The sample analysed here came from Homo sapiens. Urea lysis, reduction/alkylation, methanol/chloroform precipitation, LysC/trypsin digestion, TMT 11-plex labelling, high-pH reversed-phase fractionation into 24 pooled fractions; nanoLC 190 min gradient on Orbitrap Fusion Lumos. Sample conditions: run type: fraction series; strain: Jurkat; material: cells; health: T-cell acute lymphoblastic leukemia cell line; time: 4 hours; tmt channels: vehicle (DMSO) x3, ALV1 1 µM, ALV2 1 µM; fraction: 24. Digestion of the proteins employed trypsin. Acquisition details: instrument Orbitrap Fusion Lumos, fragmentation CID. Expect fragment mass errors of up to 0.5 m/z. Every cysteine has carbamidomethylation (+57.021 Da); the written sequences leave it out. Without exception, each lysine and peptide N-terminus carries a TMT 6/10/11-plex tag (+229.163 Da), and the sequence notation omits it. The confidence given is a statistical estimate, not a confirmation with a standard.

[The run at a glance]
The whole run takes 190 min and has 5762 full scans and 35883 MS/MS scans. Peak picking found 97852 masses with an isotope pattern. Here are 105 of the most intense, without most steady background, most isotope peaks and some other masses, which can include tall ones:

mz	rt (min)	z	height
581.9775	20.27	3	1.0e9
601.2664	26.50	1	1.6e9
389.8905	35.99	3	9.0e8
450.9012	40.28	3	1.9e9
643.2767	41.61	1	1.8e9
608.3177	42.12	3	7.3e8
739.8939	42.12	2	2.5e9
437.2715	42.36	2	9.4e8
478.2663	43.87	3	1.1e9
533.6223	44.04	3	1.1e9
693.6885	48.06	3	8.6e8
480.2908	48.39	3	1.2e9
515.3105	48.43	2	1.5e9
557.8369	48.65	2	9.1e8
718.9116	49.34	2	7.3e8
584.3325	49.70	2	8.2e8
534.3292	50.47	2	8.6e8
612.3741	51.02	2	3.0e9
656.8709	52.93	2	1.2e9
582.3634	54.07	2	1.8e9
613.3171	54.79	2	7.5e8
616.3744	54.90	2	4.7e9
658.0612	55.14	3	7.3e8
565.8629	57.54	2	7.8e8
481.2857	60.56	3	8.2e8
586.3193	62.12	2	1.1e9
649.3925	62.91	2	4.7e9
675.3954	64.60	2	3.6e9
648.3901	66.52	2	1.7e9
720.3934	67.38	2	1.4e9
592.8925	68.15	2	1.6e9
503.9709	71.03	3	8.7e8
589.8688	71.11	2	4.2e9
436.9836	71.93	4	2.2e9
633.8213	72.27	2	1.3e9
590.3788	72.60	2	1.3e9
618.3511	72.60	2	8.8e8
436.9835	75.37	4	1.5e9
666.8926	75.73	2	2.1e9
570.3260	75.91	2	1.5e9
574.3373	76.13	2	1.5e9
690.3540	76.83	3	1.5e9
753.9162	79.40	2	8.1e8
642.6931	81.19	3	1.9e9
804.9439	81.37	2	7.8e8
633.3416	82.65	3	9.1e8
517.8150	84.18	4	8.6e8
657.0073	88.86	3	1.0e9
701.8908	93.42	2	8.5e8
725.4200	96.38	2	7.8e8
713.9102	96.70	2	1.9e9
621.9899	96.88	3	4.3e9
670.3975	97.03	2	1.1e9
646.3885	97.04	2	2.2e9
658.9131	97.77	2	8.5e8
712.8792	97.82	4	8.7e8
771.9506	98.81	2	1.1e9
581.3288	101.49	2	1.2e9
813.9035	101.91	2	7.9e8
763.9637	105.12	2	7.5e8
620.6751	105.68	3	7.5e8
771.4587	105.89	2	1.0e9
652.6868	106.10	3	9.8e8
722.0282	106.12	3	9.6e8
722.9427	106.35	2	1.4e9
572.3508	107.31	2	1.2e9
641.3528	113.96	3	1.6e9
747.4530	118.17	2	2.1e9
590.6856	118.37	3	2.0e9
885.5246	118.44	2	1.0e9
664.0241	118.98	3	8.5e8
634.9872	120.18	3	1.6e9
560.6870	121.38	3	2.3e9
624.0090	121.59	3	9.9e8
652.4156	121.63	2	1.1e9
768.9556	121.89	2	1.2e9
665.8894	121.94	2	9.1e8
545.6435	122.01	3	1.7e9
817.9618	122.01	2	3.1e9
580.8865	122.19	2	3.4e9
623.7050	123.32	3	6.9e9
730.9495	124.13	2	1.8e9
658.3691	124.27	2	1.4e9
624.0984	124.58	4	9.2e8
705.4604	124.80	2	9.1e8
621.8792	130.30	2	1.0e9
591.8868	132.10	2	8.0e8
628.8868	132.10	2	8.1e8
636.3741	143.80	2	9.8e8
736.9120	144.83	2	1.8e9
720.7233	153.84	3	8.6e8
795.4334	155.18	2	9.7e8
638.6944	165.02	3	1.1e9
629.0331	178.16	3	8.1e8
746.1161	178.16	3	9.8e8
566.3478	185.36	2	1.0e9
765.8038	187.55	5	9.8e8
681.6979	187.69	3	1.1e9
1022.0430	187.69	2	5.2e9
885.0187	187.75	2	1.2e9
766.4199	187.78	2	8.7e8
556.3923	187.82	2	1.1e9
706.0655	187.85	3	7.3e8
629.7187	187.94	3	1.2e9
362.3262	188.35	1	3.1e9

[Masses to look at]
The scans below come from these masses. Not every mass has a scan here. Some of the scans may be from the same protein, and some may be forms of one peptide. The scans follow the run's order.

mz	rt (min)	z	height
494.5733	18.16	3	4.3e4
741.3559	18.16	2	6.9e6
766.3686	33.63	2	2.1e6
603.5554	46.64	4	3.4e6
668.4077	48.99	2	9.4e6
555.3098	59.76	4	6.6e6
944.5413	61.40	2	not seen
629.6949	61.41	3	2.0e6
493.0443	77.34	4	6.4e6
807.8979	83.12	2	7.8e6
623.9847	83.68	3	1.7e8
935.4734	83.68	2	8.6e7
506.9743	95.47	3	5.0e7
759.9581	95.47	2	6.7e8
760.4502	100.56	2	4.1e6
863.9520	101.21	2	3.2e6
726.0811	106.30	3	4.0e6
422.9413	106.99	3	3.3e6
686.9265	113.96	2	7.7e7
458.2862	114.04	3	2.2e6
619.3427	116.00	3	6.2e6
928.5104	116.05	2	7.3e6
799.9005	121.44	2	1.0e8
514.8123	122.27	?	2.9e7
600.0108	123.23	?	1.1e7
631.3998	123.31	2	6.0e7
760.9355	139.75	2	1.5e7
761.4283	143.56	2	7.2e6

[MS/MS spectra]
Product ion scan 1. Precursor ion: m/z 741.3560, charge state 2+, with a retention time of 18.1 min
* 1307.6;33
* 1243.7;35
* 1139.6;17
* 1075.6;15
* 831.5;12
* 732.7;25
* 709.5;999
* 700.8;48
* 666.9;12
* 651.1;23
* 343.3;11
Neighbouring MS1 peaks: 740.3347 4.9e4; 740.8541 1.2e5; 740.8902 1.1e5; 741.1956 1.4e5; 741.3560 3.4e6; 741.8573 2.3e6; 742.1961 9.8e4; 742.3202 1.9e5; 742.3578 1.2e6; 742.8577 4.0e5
Candidates, best first:
1. INQM(ox)VCNSDR (prob. 90%)
Peak assignments: 343.3 [b1]; 651.1 [y5]; 831.5 [b5]; 1139.6 [y9]; 1307.6 [b9]

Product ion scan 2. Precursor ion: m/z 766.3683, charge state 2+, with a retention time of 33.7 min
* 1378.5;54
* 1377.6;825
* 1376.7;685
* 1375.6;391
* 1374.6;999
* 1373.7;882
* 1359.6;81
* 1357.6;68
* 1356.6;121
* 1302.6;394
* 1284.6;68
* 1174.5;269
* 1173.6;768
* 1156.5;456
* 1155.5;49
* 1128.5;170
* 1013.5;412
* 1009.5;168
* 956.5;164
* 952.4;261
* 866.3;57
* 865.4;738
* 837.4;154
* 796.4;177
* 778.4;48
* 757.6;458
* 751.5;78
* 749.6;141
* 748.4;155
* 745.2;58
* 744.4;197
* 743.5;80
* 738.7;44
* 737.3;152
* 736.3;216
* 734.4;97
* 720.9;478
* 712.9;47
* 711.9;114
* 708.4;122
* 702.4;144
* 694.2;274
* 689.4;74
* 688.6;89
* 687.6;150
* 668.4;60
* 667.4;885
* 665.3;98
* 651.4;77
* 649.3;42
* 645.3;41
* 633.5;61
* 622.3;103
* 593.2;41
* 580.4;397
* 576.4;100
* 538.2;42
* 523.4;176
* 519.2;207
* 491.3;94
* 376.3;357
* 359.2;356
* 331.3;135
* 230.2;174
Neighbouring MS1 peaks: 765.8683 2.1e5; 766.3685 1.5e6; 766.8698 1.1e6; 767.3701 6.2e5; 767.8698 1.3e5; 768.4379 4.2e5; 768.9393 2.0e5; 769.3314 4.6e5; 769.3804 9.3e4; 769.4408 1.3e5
Candidates, best first:
1. ECGCESGFK (prob. 99%)
Peak assignments: 331.3 [a1]; 359.2 [b1]; 376.3 [y1]; 491.3 [a2]; 519.2 [b2]; 523.4 [y2]; 576.4 [b3]; 580.4 [y3]; 649.3 [y4-H2O]; 667.4 [y4]; 668.4 [y4 isotope]; 736.3 [b4]; 757.6 [parent-H2O 2+]; 778.4 [y5-H2O]; 796.4 [y5]; 837.4 [a5]; 865.4 [b5]; 866.3 [b5 isotope]; 952.4 [b6]; 956.5 [y6]; 1009.5 [b7]; 1013.5 [y7]; 1128.5 [a8]; 1155.5 [y8-H2O]; 1156.5 [b8]; 1173.6 [y8]; 1174.5 [y8 isotope]

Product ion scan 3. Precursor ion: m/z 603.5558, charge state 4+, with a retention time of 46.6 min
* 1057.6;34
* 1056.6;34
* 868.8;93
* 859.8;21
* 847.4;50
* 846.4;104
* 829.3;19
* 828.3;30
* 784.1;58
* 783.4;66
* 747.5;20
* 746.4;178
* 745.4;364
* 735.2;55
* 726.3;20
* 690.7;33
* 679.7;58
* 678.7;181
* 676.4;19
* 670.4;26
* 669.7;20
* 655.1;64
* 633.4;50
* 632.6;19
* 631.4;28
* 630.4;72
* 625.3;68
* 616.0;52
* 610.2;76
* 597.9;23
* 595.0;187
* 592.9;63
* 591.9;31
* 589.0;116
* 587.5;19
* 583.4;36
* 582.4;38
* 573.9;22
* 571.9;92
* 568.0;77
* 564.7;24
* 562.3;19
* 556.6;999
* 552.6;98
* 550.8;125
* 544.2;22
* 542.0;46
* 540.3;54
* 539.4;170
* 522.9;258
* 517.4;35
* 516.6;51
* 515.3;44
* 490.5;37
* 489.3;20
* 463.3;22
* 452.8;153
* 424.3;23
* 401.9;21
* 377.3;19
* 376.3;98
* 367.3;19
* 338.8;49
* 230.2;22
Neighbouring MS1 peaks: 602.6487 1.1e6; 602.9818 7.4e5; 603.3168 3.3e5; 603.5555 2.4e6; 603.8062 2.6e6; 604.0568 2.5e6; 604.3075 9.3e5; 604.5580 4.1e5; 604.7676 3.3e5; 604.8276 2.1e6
Candidates, best first:
1. GLDDDTPLHDAANNGHYK (prob. 99%)
Peak assignments: 338.8 [y3 2+]; 376.3 [y1]; 377.3 [y1 isotope]; 452.8 [y10 3+]; 515.3 [b3]; 522.9 [y12 3+]; 539.4 [y2]; 540.3 [y2 isotope]; 552.6 [y8 2+]; 556.6 [y13 3+]; 595.0 [y14 3+]; 630.4 [b4]; 631.4 [b4 isotope]; 655.1 [b10 2+]; 676.4 [y3]; 678.7 [y10 2+]; 745.4 [b5]; 746.4 [b5 isotope]; 846.4 [b6]; 868.8 [b15 2+]; 1056.6 [b8]

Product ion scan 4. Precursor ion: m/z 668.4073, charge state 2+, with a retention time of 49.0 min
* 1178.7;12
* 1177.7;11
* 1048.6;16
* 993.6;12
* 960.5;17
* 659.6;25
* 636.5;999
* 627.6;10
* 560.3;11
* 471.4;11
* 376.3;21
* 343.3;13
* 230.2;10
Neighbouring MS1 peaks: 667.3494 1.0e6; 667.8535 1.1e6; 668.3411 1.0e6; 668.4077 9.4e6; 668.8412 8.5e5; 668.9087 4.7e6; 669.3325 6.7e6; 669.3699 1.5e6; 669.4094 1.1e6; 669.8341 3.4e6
Candidates, best first:
1. LQSGM(ox)VVK (prob. 70%)
2. LQSFPASK (prob. 10%)
3. LQEFVNK (prob. 5%)
4. something else (prob. 15%)
Another sequence also explains some of the peaks.
Peak assignments, taking the likeliest candidate: 343.3 [b1]; 376.3 [y1]; 471.4 [b2]; 659.6 [parent-H2O 2+]; 960.5 [b7]; 993.6 [y7]

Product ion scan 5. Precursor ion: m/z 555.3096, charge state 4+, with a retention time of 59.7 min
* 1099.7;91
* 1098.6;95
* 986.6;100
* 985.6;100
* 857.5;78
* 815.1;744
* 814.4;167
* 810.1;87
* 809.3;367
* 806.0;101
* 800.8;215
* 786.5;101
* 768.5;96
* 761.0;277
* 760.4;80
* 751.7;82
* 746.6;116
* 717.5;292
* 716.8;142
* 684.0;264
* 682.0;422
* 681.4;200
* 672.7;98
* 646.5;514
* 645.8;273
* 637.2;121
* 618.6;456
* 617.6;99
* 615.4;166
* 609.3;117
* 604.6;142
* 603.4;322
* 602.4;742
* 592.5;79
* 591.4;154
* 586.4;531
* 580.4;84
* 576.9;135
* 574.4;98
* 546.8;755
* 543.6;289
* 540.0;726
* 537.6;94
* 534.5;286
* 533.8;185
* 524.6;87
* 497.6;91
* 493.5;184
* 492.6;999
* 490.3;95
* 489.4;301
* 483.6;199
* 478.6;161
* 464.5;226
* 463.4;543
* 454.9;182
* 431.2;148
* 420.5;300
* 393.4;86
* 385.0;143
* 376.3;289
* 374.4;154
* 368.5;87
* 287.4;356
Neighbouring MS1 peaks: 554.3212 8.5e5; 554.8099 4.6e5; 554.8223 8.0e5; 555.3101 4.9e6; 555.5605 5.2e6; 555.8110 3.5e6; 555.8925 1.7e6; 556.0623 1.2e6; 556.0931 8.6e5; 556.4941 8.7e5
Candidates, best first:
1. MQLPSAAGLHPTGHQSK (prob. 99%)
Peak assignments: 376.3 [y1]; 393.4 [y5 2+]; 431.2 [y10 3+]; 454.9 [y11 3+]; 463.4 [y2]; 464.5 [y2 isotope]; 478.6 [y12 3+]; 489.4 [b2]; 490.3 [b2 isotope]; 492.6 [y7 2+]; 540.0 [y14 3+]; 543.6 [b14 3+]; 574.4 [a3 or y3-NH3]; 586.4 [b15 3+]; 591.4 [y3]; 592.5 [y3 isotope]; 602.4 [b3]; 603.4 [b3 isotope]; 617.6 [y9 2+]; 618.6 [b10 2+]; 645.8 [y10 2+]; 681.4 [y11 2+ or b4-H2O]; 760.4 [y13 2+]; 768.5 [b5-H2O or y5-NH3]; 786.5 [b5]; 809.3 [y14 2+]; 814.4 [b14 2+]; 857.5 [b6]; 985.6 [b8]; 1098.6 [b9]

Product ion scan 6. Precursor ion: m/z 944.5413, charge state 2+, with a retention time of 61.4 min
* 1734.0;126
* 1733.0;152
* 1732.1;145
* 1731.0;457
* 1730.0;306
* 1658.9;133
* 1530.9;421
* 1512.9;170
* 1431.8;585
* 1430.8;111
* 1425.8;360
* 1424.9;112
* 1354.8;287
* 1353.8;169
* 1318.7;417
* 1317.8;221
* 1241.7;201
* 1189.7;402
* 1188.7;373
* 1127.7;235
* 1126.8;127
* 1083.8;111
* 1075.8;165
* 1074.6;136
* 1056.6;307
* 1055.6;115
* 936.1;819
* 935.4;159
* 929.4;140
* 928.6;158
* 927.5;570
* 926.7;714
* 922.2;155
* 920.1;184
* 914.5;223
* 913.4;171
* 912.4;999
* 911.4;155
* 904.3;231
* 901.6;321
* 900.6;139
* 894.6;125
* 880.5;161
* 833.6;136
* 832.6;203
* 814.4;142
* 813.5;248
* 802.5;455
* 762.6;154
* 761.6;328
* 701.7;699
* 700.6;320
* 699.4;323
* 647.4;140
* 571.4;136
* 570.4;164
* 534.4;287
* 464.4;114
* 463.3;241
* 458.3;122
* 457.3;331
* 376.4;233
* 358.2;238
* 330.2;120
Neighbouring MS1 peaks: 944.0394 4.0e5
Candidates, best first:
1. QVLENNQANLASK isolated at M+1 (prob. 99%)
Peak assignments: 330.2 [a1]; 358.2 [b1]; 376.4 [y1]; 457.3 [b2]; 458.3 [b2 isotope]; 463.3 [y2]; 534.4 [y3]; 570.4 [b3]; 647.4 [y4]; 699.4 [b4]; 761.6 [y5]; 762.6 [y5 isotope]; 813.5 [b5]; 814.4 [b5 isotope]; 832.6 [y6]; 833.6 [y6 isotope]; 935.4 [parent-H2O 2+]; 1055.6 [b7]; 1074.6 [y8]; 1126.8 [b8]; 1188.7 [y9]; 1317.8 [y10]; 1353.8 [b10]; 1424.9 [b11]; 1430.8 [y11]; 1512.9 [y12-NH3]

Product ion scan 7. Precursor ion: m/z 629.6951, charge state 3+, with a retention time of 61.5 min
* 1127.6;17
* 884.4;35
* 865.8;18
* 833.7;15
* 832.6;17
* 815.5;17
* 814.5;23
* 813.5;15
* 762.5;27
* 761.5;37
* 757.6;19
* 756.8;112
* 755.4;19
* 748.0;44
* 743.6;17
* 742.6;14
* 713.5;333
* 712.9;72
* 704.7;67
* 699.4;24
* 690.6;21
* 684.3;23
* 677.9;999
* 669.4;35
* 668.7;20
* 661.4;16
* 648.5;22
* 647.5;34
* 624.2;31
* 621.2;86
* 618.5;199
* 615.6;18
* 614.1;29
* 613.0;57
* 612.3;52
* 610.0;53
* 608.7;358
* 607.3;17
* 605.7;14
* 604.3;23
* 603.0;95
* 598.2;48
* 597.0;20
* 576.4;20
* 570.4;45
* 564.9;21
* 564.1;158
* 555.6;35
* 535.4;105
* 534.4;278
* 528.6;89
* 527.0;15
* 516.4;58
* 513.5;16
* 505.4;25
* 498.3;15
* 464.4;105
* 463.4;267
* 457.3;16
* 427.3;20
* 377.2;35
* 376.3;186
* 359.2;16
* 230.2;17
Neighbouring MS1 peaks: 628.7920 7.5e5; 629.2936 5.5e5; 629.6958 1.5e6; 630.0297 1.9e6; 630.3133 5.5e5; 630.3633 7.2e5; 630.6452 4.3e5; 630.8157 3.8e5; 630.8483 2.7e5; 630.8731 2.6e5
Candidates, best first:
1. QVLENNQANLASK (prob. 99%)
Peak assignments: 376.3 [y1]; 377.2 [y1 isotope]; 463.4 [y2]; 516.4 [y3-H2O]; 528.6 [b7 2+]; 534.4 [y3]; 535.4 [y3 isotope]; 564.1 [b8 2+]; 570.4 [b3]; 621.2 [b9 2+]; 647.5 [y4]; 677.9 [b10 2+]; 699.4 [b4]; 712.9 [b11 2+]; 761.5 [y5]; 814.5 [y6-H2O]

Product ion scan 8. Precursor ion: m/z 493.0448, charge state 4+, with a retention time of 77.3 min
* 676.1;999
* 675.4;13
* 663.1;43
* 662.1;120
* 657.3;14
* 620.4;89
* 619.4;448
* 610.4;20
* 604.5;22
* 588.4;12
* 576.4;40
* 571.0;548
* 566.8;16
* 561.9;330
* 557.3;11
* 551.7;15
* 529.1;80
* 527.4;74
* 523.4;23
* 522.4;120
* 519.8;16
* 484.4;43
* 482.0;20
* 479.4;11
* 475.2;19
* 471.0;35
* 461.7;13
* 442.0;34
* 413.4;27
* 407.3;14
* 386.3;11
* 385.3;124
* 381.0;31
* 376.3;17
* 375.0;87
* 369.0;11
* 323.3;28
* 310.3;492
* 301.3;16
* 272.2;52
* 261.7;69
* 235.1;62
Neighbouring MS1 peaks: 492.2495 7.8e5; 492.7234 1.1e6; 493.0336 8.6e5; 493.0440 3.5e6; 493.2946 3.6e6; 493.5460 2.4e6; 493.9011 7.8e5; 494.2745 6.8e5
Candidates, best first:
1. ASTRPPTLSPIPHIPR (prob. 99%)
Peak assignments: 261.7 [y4 2+]; 272.2 [y2]; 310.3 [y5 2+]; 323.3 [b4 2+]; 385.3 [y3]; 386.3 [y3 isotope]; 471.0 [b7 2+]; 522.4 [y4]; 523.4 [y4 isotope]; 527.4 [b8 2+]; 529.1 [b13 3+]; 561.9 [b9-H2O 2+]; 571.0 [b9 2+]; 619.4 [y5]; 620.4 [y5 isotope]; 676.1 [b11 2+]

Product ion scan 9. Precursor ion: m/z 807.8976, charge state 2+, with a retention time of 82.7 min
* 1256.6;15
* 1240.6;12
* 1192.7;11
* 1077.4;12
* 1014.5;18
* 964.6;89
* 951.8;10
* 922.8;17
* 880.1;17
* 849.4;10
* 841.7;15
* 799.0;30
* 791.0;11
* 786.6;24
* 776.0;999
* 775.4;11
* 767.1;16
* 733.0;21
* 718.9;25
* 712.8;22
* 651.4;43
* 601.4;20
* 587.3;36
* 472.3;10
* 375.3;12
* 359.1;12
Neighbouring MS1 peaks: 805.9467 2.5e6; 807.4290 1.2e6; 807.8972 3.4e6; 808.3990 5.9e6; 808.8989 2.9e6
Candidates, best first:
1. EIETFDM(ox)ESLR (prob. 90%)
Peak assignments: 375.3 [y3]; 601.4 [b3]; 651.4 [y5]; 799.0 [parent-H2O 2+]; 964.6 [b6]; 1240.6 [b8]

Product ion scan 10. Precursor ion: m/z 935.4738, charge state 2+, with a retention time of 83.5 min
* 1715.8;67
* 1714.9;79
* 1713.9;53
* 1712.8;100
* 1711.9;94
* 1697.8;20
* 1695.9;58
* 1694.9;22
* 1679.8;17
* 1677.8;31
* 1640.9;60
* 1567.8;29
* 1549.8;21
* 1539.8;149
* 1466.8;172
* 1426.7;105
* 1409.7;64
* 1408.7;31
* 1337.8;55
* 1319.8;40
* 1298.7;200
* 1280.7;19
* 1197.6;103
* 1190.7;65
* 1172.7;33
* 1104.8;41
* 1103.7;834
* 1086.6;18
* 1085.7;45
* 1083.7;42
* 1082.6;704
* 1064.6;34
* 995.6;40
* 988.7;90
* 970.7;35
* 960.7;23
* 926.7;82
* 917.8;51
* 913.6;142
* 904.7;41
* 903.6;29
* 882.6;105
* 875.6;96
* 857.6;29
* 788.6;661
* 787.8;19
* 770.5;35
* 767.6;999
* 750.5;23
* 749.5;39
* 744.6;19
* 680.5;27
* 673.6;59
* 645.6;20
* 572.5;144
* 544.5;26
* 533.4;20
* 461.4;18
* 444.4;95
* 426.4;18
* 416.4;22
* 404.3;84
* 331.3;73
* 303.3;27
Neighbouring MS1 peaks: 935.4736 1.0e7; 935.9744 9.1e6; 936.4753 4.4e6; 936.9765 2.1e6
Candidates, best first:
1. TLQTDSIDSFETQR (prob. 99%)
Peak assignments: 331.3 [b1]; 404.3 [y3]; 416.4 [a2]; 426.4 [b2-H2O]; 444.4 [b2]; 533.4 [y4]; 544.5 [a3]; 572.5 [b3]; 673.6 [b4]; 680.5 [y5]; 749.5 [y6-H2O]; 767.6 [y6]; 788.6 [b5]; 857.6 [b6-H2O]; 875.6 [b6]; 882.6 [y7]; 926.7 [parent-H2O 2+]; 960.7 [a7]; 970.7 [b7-H2O]; 988.7 [b7]; 995.6 [y8]; 1064.6 [y9-H2O]; 1082.6 [y9]; 1083.7 [y9 isotope]; 1085.7 [b8-H2O]; 1103.7 [b8]; 1104.8 [b8 isotope]; 1172.7 [b9-H2O]; 1190.7 [b9]; 1197.6 [y10]; 1280.7 [y11-H2O]; 1298.7 [y11]; 1319.8 [b10-H2O]; 1337.8 [b10]; 1408.7 [y12-H2O]; 1409.7 [y12-NH3]; 1426.7 [y12]; 1466.8 [b11]; 1539.8 [y13]; 1549.8 [b12-H2O]; 1567.8 [b12]; 1677.8 [b13-H2O]; 1695.9 [b13]

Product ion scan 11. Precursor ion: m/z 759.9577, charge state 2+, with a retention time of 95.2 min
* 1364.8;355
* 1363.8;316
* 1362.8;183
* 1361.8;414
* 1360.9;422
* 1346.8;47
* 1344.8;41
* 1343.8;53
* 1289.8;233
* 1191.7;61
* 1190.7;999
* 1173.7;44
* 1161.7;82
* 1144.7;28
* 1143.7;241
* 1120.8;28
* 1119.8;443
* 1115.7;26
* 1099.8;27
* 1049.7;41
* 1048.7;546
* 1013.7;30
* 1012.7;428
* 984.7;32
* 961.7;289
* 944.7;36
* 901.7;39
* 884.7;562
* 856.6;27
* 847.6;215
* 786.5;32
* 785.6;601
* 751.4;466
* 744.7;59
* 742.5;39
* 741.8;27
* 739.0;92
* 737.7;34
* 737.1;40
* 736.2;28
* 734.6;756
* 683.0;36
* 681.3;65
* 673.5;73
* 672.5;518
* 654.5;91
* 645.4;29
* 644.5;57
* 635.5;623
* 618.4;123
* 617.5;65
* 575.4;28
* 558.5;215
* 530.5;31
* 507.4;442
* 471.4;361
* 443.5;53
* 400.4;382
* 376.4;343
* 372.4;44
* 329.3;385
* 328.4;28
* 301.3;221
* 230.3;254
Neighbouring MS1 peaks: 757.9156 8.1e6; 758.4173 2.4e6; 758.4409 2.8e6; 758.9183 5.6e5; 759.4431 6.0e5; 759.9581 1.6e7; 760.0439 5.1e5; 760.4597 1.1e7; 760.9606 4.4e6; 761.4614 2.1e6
Candidates, best first:
1. VAASNIVQMK (prob. 99%)
Peak assignments: 301.3 [a1]; 329.3 [b1]; 372.4 [a2]; 376.4 [y1]; 400.4 [b2]; 443.5 [a3]; 471.4 [b3]; 507.4 [y2]; 530.5 [a4]; 558.5 [b4]; 617.5 [y3-H2O]; 618.4 [y3-NH3]; 635.5 [y3]; 644.5 [a5]; 654.5 [b5-H2O]; 672.5 [b5]; 673.5 [b5 isotope]; 734.6 [y4]; 751.4 [parent-H2O 2+]; 785.6 [b6]; 786.5 [b6 isotope]; 847.6 [y5]; 856.6 [a7]; 884.7 [b7]; 944.7 [y6-NH3]; 961.7 [y6]; 984.7 [a8]; 1012.7 [b8]; 1013.7 [b8 isotope]; 1048.7 [y7]; 1049.7 [y7 isotope]; 1115.7 [a9]; 1119.8 [y8]; 1120.8 [y8 isotope]; 1143.7 [b9]; 1144.7 [b9 isotope]; 1173.7 [y9-NH3]; 1190.7 [y9]; 1191.7 [y9 isotope]

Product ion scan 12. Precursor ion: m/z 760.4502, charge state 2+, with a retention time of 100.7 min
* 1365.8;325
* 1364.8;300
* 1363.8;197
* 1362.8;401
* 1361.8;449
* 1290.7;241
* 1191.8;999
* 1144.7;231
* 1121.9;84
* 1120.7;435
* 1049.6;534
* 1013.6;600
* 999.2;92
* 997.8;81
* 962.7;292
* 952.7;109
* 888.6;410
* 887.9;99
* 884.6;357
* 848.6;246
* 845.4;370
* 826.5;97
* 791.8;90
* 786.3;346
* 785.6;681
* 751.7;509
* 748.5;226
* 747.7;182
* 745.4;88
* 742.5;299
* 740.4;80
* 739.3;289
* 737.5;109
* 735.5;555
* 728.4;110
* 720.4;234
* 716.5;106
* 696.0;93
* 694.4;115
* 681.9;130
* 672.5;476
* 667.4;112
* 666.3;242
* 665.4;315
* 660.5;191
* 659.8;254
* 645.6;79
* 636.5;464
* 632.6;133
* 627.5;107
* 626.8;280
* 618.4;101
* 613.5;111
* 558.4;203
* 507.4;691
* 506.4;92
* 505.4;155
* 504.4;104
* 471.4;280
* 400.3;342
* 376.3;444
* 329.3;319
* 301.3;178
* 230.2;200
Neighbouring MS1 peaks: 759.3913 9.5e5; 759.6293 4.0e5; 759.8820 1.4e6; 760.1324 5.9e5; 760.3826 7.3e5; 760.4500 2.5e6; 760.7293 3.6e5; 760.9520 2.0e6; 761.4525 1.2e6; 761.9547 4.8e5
Compared with scan 11, this peptide measures about 0.98 Da heavier. The peaks in common include that scan's b2, b3, b4, b5, b6, b7, y1 and y2.
Candidates, best first:
1. VAASNIVQ(deam)MK (prob. 99%)
Peak assignments: 301.3 [a1]; 329.3 [b1]; 376.3 [y1]; 400.3 [b2]; 471.4 [b3]; 507.4 [y2]; 558.4 [b4]; 618.4 [y3-H2O]; 636.5 [y3]; 672.5 [b5]; 735.5 [y4]; 751.7 [parent-H2O 2+]; 785.6 [b6]; 848.6 [y5]; 884.6 [b7]; 962.7 [y6]; 1013.6 [b8]; 1049.6 [y7]; 1120.7 [y8]; 1121.9 [y8 isotope]; 1144.7 [b9]; 1191.8 [y9]

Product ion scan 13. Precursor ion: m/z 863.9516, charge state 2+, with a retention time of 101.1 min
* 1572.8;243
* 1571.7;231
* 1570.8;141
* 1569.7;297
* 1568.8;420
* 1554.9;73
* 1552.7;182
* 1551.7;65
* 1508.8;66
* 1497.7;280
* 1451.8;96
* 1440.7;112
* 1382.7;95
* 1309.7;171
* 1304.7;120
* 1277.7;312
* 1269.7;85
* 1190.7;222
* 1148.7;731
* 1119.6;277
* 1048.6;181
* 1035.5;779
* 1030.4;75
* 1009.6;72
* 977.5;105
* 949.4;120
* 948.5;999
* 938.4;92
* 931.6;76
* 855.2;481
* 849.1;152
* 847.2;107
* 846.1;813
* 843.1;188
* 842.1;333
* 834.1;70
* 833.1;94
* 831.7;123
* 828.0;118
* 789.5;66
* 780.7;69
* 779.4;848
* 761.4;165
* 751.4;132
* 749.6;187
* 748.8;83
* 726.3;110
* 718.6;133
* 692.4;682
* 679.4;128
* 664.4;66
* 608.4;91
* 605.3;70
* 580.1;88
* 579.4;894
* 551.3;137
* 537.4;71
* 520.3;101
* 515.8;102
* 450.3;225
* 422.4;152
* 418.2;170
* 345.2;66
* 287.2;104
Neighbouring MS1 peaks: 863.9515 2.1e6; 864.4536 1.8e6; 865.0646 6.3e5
Candidates, best first:
1. GYELSPTAAANFTR (prob. 99%)
Peak assignments: 287.2 [b1]; 422.4 [a2]; 450.3 [b2]; 520.3 [y4-NH3]; 537.4 [y4]; 551.3 [a3]; 579.4 [b3]; 608.4 [y5]; 664.4 [a4]; 679.4 [y6]; 692.4 [b4]; 751.4 [a5]; 761.4 [b5-H2O]; 779.4 [b5]; 855.2 [parent-H2O 2+]; 931.6 [y9-NH3]; 948.5 [y9]; 949.4 [y9 isotope]; 977.5 [b7]; 1035.5 [y10]; 1048.6 [b8]; 1119.6 [b9]; 1148.7 [y11]; 1190.7 [b10]; 1277.7 [y12]; 1304.7 [b11]; 1440.7 [y13]; 1451.8 [b12]; 1552.7 [b13]

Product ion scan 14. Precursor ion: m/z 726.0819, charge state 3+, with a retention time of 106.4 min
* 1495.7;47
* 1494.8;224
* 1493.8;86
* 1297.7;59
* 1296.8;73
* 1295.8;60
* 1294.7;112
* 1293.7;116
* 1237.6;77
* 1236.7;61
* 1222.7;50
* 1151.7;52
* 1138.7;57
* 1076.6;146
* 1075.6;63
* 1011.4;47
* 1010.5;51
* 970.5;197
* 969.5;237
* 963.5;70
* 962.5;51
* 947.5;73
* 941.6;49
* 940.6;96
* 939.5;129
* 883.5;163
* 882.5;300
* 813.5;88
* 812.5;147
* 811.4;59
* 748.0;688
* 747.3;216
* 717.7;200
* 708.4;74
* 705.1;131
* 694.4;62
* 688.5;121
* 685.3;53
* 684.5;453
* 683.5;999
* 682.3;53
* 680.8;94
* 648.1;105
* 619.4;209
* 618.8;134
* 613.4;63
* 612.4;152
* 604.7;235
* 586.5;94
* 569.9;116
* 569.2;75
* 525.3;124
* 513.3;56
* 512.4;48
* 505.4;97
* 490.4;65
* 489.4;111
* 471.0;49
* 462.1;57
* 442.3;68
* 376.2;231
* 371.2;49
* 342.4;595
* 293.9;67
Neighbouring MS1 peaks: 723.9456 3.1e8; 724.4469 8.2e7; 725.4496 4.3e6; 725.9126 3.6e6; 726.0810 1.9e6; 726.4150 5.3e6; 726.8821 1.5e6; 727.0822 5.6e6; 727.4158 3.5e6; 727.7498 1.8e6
Candidates, best first:
1. TYSTTVSPAVQEPPLK (prob. 99%)
Peak assignments: 293.9 [y3 2+]; 342.4 [y4 2+]; 376.2 [y1]; 471.0 [y6 2+]; 489.4 [y2]; 525.3 [b8-H2O 2+ or b8-NH3 2+]; 586.5 [y3]; 604.7 [y9 2+]; 618.8 [b10 2+]; 648.1 [y10 2+]; 682.3 [b4]; 683.5 [y4]; 684.5 [y4 isotope]; 688.5 [y11-H2O 2+]; 747.3 [b12 2+]; 748.0 [y12 2+]; 812.5 [y5]; 813.5 [y5 isotope]; 882.5 [b6]; 883.5 [b6 isotope]; 940.6 [y6]; 969.5 [b7]; 1236.7 [b10]; 1493.8 [b12]; 1494.8 [y12]; 1495.7 [y12 isotope]

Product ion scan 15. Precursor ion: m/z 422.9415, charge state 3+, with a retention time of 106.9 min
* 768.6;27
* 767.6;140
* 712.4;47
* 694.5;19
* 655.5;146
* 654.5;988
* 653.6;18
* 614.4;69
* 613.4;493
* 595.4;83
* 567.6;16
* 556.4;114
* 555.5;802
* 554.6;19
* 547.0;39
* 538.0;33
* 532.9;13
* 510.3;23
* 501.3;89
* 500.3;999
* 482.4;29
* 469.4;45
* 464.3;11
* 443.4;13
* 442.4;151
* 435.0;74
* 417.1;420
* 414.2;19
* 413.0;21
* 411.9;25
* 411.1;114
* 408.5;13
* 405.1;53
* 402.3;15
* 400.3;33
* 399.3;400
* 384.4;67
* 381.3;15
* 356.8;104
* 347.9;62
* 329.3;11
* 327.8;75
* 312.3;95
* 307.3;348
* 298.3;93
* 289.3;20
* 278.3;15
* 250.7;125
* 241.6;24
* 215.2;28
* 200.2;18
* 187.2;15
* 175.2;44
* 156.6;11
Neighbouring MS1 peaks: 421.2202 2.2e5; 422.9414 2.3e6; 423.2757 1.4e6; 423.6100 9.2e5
Candidates, best first:
1. VLLVLTSHR (prob. 99%)
Peak assignments: 175.2 [y1]; 250.7 [y4 2+]; 298.3 [y5-H2O 2+]; 307.3 [y5 2+]; 312.3 [y2]; 327.8 [b4 2+]; 347.9 [y6-H2O 2+]; 356.8 [y6 2+]; 384.4 [b5 2+]; 399.3 [y3]; 400.3 [y3 isotope]; 417.1 [parent-H2O 3+]; 435.0 [b6 2+]; 442.4 [b2]; 443.4 [b2 isotope]; 469.4 [b7-H2O 2+]; 482.4 [y4-H2O]; 500.3 [y4]; 501.3 [y4 isotope]; 538.0 [b8-H2O 2+]; 547.0 [b8 2+]; 555.5 [b3]; 556.4 [b3 isotope]; 595.4 [y5-H2O]; 613.4 [y5]; 614.4 [y5 isotope]; 654.5 [b4]; 655.5 [b4 isotope]; 712.4 [y6]; 767.6 [b5]; 768.6 [b5 isotope]

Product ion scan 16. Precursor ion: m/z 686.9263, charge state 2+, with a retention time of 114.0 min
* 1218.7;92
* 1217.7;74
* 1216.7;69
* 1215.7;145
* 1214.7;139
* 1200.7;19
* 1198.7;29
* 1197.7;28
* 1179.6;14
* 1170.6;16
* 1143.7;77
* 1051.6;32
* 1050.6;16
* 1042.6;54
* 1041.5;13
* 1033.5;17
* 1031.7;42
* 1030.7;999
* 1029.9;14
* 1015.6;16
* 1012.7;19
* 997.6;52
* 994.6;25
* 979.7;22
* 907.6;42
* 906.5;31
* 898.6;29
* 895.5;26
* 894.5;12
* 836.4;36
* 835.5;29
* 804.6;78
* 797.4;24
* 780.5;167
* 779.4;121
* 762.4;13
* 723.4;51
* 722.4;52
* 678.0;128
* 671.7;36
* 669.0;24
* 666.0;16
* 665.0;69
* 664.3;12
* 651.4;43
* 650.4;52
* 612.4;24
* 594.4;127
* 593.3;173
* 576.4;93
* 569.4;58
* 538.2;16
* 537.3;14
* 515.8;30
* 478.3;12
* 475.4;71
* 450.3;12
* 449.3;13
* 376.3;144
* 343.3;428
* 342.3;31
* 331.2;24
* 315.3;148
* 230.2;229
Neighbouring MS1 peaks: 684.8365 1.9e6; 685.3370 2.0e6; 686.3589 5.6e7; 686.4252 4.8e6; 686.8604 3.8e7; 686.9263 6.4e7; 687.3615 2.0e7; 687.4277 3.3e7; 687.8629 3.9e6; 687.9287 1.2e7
Candidates, best first:
1. LPEDLTVK (prob. 95%)
Peak assignments: 315.3 [a1]; 343.3 [b1]; 376.3 [y1]; 475.4 [y2]; 515.8 [y7 2+]; 569.4 [b3]; 576.4 [y3]; 678.0 [parent-H2O 2+]; 779.4 [b5-H2O]; 780.5 [b5-NH3]; 797.4 [b5]; 804.6 [y5]; 898.6 [b6]; 979.7 [b7-H2O]; 997.6 [b7]; 1012.7 [y7-H2O]; 1030.7 [y7]; 1031.7 [y7 isotope]

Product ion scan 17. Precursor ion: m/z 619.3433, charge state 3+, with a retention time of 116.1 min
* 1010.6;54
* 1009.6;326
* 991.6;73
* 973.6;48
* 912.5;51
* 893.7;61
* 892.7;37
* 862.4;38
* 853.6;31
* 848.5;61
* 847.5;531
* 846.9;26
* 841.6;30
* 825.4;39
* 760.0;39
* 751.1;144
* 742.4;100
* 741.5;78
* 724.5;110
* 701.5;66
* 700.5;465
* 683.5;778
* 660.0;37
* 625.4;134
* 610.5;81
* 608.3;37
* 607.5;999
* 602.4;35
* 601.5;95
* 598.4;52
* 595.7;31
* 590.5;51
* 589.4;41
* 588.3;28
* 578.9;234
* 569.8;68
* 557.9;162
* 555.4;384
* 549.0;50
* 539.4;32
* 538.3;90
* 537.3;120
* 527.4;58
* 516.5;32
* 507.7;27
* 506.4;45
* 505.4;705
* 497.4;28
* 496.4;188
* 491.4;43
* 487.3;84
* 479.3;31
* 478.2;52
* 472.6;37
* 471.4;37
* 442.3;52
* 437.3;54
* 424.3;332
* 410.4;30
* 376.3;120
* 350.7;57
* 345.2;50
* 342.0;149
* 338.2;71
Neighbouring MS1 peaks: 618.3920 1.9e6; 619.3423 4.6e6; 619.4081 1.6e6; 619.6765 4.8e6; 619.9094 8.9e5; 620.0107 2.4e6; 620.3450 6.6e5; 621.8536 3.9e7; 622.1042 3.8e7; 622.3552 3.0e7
Candidates, best first:
1. LQTQFPSTVSTVYR (prob. 99%)
Peak assignments: 338.2 [y2]; 424.3 [b5 2+]; 437.3 [y3]; 471.4 [b2]; 496.4 [y9-H2O 2+]; 505.4 [y9 2+]; 538.3 [y4]; 539.4 [y4 isotope]; 555.4 [b3-NH3]; 557.9 [b8-H2O 2+]; 578.9 [y10 2+]; 607.5 [b9-H2O 2+]; 625.4 [y5]; 700.5 [b4]; 724.5 [y6]; 751.1 [b12-H2O 2+]; 825.4 [y7]; 847.5 [b5]; 848.5 [b5 isotope]; 912.5 [y8]; 1009.6 [y9]; 1010.6 [y9 isotope]

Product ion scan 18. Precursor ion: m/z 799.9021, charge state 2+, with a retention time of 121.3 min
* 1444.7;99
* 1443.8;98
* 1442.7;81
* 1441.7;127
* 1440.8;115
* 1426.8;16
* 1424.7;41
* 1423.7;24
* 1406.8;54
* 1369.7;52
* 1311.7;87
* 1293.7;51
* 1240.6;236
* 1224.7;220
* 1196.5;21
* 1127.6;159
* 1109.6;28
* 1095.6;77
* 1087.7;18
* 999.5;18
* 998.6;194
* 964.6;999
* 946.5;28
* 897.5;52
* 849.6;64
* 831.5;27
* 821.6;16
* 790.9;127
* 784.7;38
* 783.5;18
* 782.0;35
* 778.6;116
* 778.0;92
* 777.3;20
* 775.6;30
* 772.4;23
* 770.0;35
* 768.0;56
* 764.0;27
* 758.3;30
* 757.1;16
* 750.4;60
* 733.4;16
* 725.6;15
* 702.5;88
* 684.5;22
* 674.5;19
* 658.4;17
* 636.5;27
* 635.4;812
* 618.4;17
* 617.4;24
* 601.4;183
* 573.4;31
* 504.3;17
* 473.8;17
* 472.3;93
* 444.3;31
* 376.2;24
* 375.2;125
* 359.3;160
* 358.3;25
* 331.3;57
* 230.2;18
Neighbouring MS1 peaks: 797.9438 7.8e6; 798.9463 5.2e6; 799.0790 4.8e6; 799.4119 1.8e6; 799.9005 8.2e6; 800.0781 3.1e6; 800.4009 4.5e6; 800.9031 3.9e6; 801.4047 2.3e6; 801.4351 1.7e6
Against scan 9, the neutral mass is about 15.99 Da lighter. Recurring here: that scan's b3, b6 and y3. Moved by the same mass: scan 9's b8 to 1224.7, y5 to 635.4.
Candidates, best first:
1. EIETFDMESLR (prob. 99%)
Peak assignments: 331.3 [a1]; 358.3 [y3-NH3]; 359.3 [b1]; 375.2 [y3]; 376.2 [y3 isotope]; 444.3 [a2]; 472.3 [b2]; 504.3 [y4]; 573.4 [a3]; 601.4 [b3]; 617.4 [y5-H2O]; 635.4 [y5]; 636.5 [y5 isotope]; 684.5 [b4-H2O]; 702.5 [b4]; 733.4 [y6-NH3]; 750.4 [y6]; 790.9 [parent-H2O 2+]; 831.5 [b5-H2O]; 849.6 [b5]; 897.5 [y7]; 946.5 [b6-H2O]; 964.6 [b6]; 998.6 [y8]; 999.5 [y8 isotope]; 1095.6 [b7]; 1109.6 [y9-H2O]; 1127.6 [y9]; 1196.5 [a8]; 1224.7 [b8]; 1240.6 [y10]; 1293.7 [b9-H2O]; 1311.7 [b9]; 1406.8 [b10-H2O]; 1424.7 [b10]

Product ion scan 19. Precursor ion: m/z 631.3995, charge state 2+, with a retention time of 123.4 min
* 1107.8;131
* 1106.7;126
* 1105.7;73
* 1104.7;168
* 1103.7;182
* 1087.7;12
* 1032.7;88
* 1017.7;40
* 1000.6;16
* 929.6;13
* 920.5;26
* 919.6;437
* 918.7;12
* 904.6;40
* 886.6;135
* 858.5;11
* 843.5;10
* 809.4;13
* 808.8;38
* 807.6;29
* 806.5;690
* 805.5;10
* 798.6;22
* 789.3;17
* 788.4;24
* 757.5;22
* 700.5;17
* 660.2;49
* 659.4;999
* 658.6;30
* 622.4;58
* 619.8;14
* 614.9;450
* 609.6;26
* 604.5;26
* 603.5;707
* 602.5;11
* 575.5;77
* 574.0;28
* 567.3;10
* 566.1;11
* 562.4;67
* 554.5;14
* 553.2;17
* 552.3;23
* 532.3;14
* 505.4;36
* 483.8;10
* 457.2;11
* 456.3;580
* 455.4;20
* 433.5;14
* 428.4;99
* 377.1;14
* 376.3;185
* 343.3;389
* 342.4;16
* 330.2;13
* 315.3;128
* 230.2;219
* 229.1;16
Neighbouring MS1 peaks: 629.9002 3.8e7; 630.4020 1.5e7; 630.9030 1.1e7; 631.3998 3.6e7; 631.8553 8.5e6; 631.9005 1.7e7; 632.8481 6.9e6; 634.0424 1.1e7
Candidates, best first:
1. LIFPGEK (prob. 99%)
Peak assignments: 315.3 [a1]; 343.3 [b1]; 376.3 [y1]; 377.1 [y1 isotope]; 428.4 [a2]; 456.3 [b2]; 457.2 [b2 isotope]; 505.4 [y2]; 562.4 [y3]; 575.5 [a3]; 603.5 [b3]; 604.5 [b3 isotope]; 622.4 [parent-H2O 2+]; 659.4 [y4]; 700.5 [b4]; 757.5 [b5]; 788.4 [y5-H2O]; 806.5 [y5]; 807.6 [y5 isotope]; 886.6 [b6]; 919.6 [y6]; 920.5 [y6 isotope]

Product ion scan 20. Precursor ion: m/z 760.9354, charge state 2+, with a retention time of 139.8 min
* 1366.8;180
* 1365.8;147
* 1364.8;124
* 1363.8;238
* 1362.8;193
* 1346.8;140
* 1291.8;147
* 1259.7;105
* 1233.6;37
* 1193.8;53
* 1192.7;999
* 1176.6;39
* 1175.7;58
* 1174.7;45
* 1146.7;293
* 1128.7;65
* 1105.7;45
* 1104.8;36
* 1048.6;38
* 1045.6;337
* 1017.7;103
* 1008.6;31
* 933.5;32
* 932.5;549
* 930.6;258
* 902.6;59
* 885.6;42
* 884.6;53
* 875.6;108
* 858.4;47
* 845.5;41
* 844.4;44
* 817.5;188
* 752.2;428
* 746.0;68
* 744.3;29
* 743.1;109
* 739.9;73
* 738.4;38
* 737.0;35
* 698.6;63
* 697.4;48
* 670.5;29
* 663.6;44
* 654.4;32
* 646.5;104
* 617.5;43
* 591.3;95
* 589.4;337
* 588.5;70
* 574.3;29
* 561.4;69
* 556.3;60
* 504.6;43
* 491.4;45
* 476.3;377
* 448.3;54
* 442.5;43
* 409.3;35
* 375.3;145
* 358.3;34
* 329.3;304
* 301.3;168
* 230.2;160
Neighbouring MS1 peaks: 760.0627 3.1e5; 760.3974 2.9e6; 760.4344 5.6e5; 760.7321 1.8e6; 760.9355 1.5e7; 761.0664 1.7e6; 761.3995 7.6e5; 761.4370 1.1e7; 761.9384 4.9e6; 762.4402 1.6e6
Candidates, best first:
1. VFLGNGISELSR (prob. 99%)
Peak assignments: 301.3 [a1]; 329.3 [b1]; 358.3 [y3-NH3]; 375.3 [y3]; 448.3 [a2]; 476.3 [b2]; 561.4 [a3]; 574.3 [y5-NH3]; 589.4 [b3]; 591.3 [y5]; 646.5 [b4]; 752.2 [parent-H2O 2+]; 817.5 [b6]; 858.4 [y8-NH3]; 875.6 [y8]; 902.6 [a7]; 930.6 [b7]; 932.5 [y9]; 933.5 [y9 isotope]; 1017.7 [b8]; 1045.6 [y10]; 1128.7 [b9-H2O]; 1146.7 [b9]; 1174.7 [y11-H2O]; 1175.7 [y11-NH3]; 1176.6 [y11-NH3 isotope]; 1192.7 [y11]; 1193.8 [y11 isotope]; 1259.7 [b10]; 1346.8 [b11]

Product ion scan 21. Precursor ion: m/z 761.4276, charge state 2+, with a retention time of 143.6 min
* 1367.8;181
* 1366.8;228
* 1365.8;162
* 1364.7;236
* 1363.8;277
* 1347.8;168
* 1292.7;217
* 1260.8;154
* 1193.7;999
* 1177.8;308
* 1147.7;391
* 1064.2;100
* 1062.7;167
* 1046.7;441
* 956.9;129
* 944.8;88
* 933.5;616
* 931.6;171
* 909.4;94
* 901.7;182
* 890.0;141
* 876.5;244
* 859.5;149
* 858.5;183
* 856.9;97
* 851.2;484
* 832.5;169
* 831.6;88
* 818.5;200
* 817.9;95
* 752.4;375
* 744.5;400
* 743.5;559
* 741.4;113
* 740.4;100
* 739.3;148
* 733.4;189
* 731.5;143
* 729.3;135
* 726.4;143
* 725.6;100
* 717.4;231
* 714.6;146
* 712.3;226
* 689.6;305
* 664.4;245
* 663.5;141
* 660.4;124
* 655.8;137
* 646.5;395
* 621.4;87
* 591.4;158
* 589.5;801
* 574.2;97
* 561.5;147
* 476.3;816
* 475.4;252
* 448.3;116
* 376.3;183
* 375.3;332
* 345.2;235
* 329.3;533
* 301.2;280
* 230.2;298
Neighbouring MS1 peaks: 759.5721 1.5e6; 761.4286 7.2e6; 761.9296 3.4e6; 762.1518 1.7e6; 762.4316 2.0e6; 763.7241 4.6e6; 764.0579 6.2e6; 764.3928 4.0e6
Relative to scan 20, this peptide measures about 0.98 Da heavier. Shared peaks include that scan's b1, b2, b3, b4, y3 and y5.
Candidates, best first:
1. VFLGN(deam)GISELSR (prob. 80%)
2. something else (prob. 20%)
Peak assignments: 301.2 [a1]; 329.3 [b1]; 375.3 [y3]; 448.3 [a2]; 476.3 [b2]; 561.5 [a3]; 589.5 [b3]; 591.4 [y5]; 646.5 [b4]; 733.4 [a5]; 743.5 [b5-H2O]; 752.4 [parent-H2O 2+]; 818.5 [b6]; 858.5 [y8-H2O]; 876.5 [y8]; 931.6 [b7]; 933.5 [y9]; 1046.7 [y10]; 1147.7 [b9]; 1193.7 [y11]; 1260.8 [b10]; 1347.8 [b11]

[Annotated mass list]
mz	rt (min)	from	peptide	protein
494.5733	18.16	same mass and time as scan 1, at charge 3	INQM(ox)VCNSDR	RB1
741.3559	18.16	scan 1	INQM(ox)VCNSDR	RB1
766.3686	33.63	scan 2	ECGCESGFK	ANKRD11
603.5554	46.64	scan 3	GLDDDTPLHDAANNGHYK	ANKRD11
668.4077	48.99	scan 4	LQSGM(ox)VVK (uncertain)	CIP2A, if the peptide is right
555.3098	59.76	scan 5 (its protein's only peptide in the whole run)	MQLPSAAGLHPTGHQSK	RRS1 (rests on one peptide)
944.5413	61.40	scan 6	QVLENNQANLASK isolated at M+1	ZEB1
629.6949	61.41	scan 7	QVLENNQANLASK	ZEB1
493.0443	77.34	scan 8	ASTRPPTLSPIPHIPR	RB1
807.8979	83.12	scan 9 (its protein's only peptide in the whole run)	EIETFDM(ox)ESLR	TAOK3 (rests on one peptide)
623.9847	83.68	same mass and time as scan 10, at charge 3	TLQTDSIDSFETQR	RB1
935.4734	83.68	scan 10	TLQTDSIDSFETQR	RB1
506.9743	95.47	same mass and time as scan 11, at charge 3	VAASNIVQMK	PSMB2
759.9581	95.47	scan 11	VAASNIVQMK	PSMB2
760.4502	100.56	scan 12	VAASNIVQ(deam)MK	PSMB2
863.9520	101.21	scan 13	GYELSPTAAANFTR	PSMB2
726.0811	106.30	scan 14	TYSTTVSPAVQEPPLK	ZEB1
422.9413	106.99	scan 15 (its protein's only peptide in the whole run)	VLLVLTSHR	WDR54 (rests on one peptide)
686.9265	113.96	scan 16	LPEDLTVK	ZEB1
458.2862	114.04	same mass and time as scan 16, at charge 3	LPEDLTVK	ZEB1
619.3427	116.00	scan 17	LQTQFPSTVSTVYR	CTU2
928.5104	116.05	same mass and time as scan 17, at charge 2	LQTQFPSTVSTVYR	CTU2
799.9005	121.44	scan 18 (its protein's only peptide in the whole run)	EIETFDMESLR	TAOK3 (rests on one peptide)
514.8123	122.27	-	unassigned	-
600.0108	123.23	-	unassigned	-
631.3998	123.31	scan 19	LIFPGEK	CTU2
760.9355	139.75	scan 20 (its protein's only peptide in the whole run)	VFLGNGISELSR	NSUN6 (rests on one peptide)
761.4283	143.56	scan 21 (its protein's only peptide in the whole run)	VFLGN(deam)GISELSR (uncertain)	NSUN6, if the peptide is right (rests on one peptide)

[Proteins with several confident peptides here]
- Scans 1, 8 and 10: 3 peptides of Retinoblastoma-associated protein (RB1, P06400). These scans cover residues 342-355, 772-787 and 848-857 of its 928 residues.
- Scans 2 and 3: 2 peptides of Ankyrin repeat domain-containing protein 11 (ANKRD11, Q6UB99). These scans cover residues 231-248 and 978-986 of its 2663 residues.
- Scans 6, 7, 14 and 16: 3 peptides of Zinc finger E-box-binding homeobox 1 (ZEB1, P37275). These scans cover residues 427-439, 508-515 and 844-859 of its 1124 residues.
- Scans 11, 12 and 13: 2 peptides of Proteasome subunit beta type-2 (PSMB2, P49721). These scans cover residues 20-29 and 72-85 of its 201 residues.
- Scans 17 and 19: 2 peptides of Cytoplasmic tRNA 2-thiolation protein 2 (CTU2, Q2VPK5). These scans cover residues 68-74 and 353-366 of its 515 residues.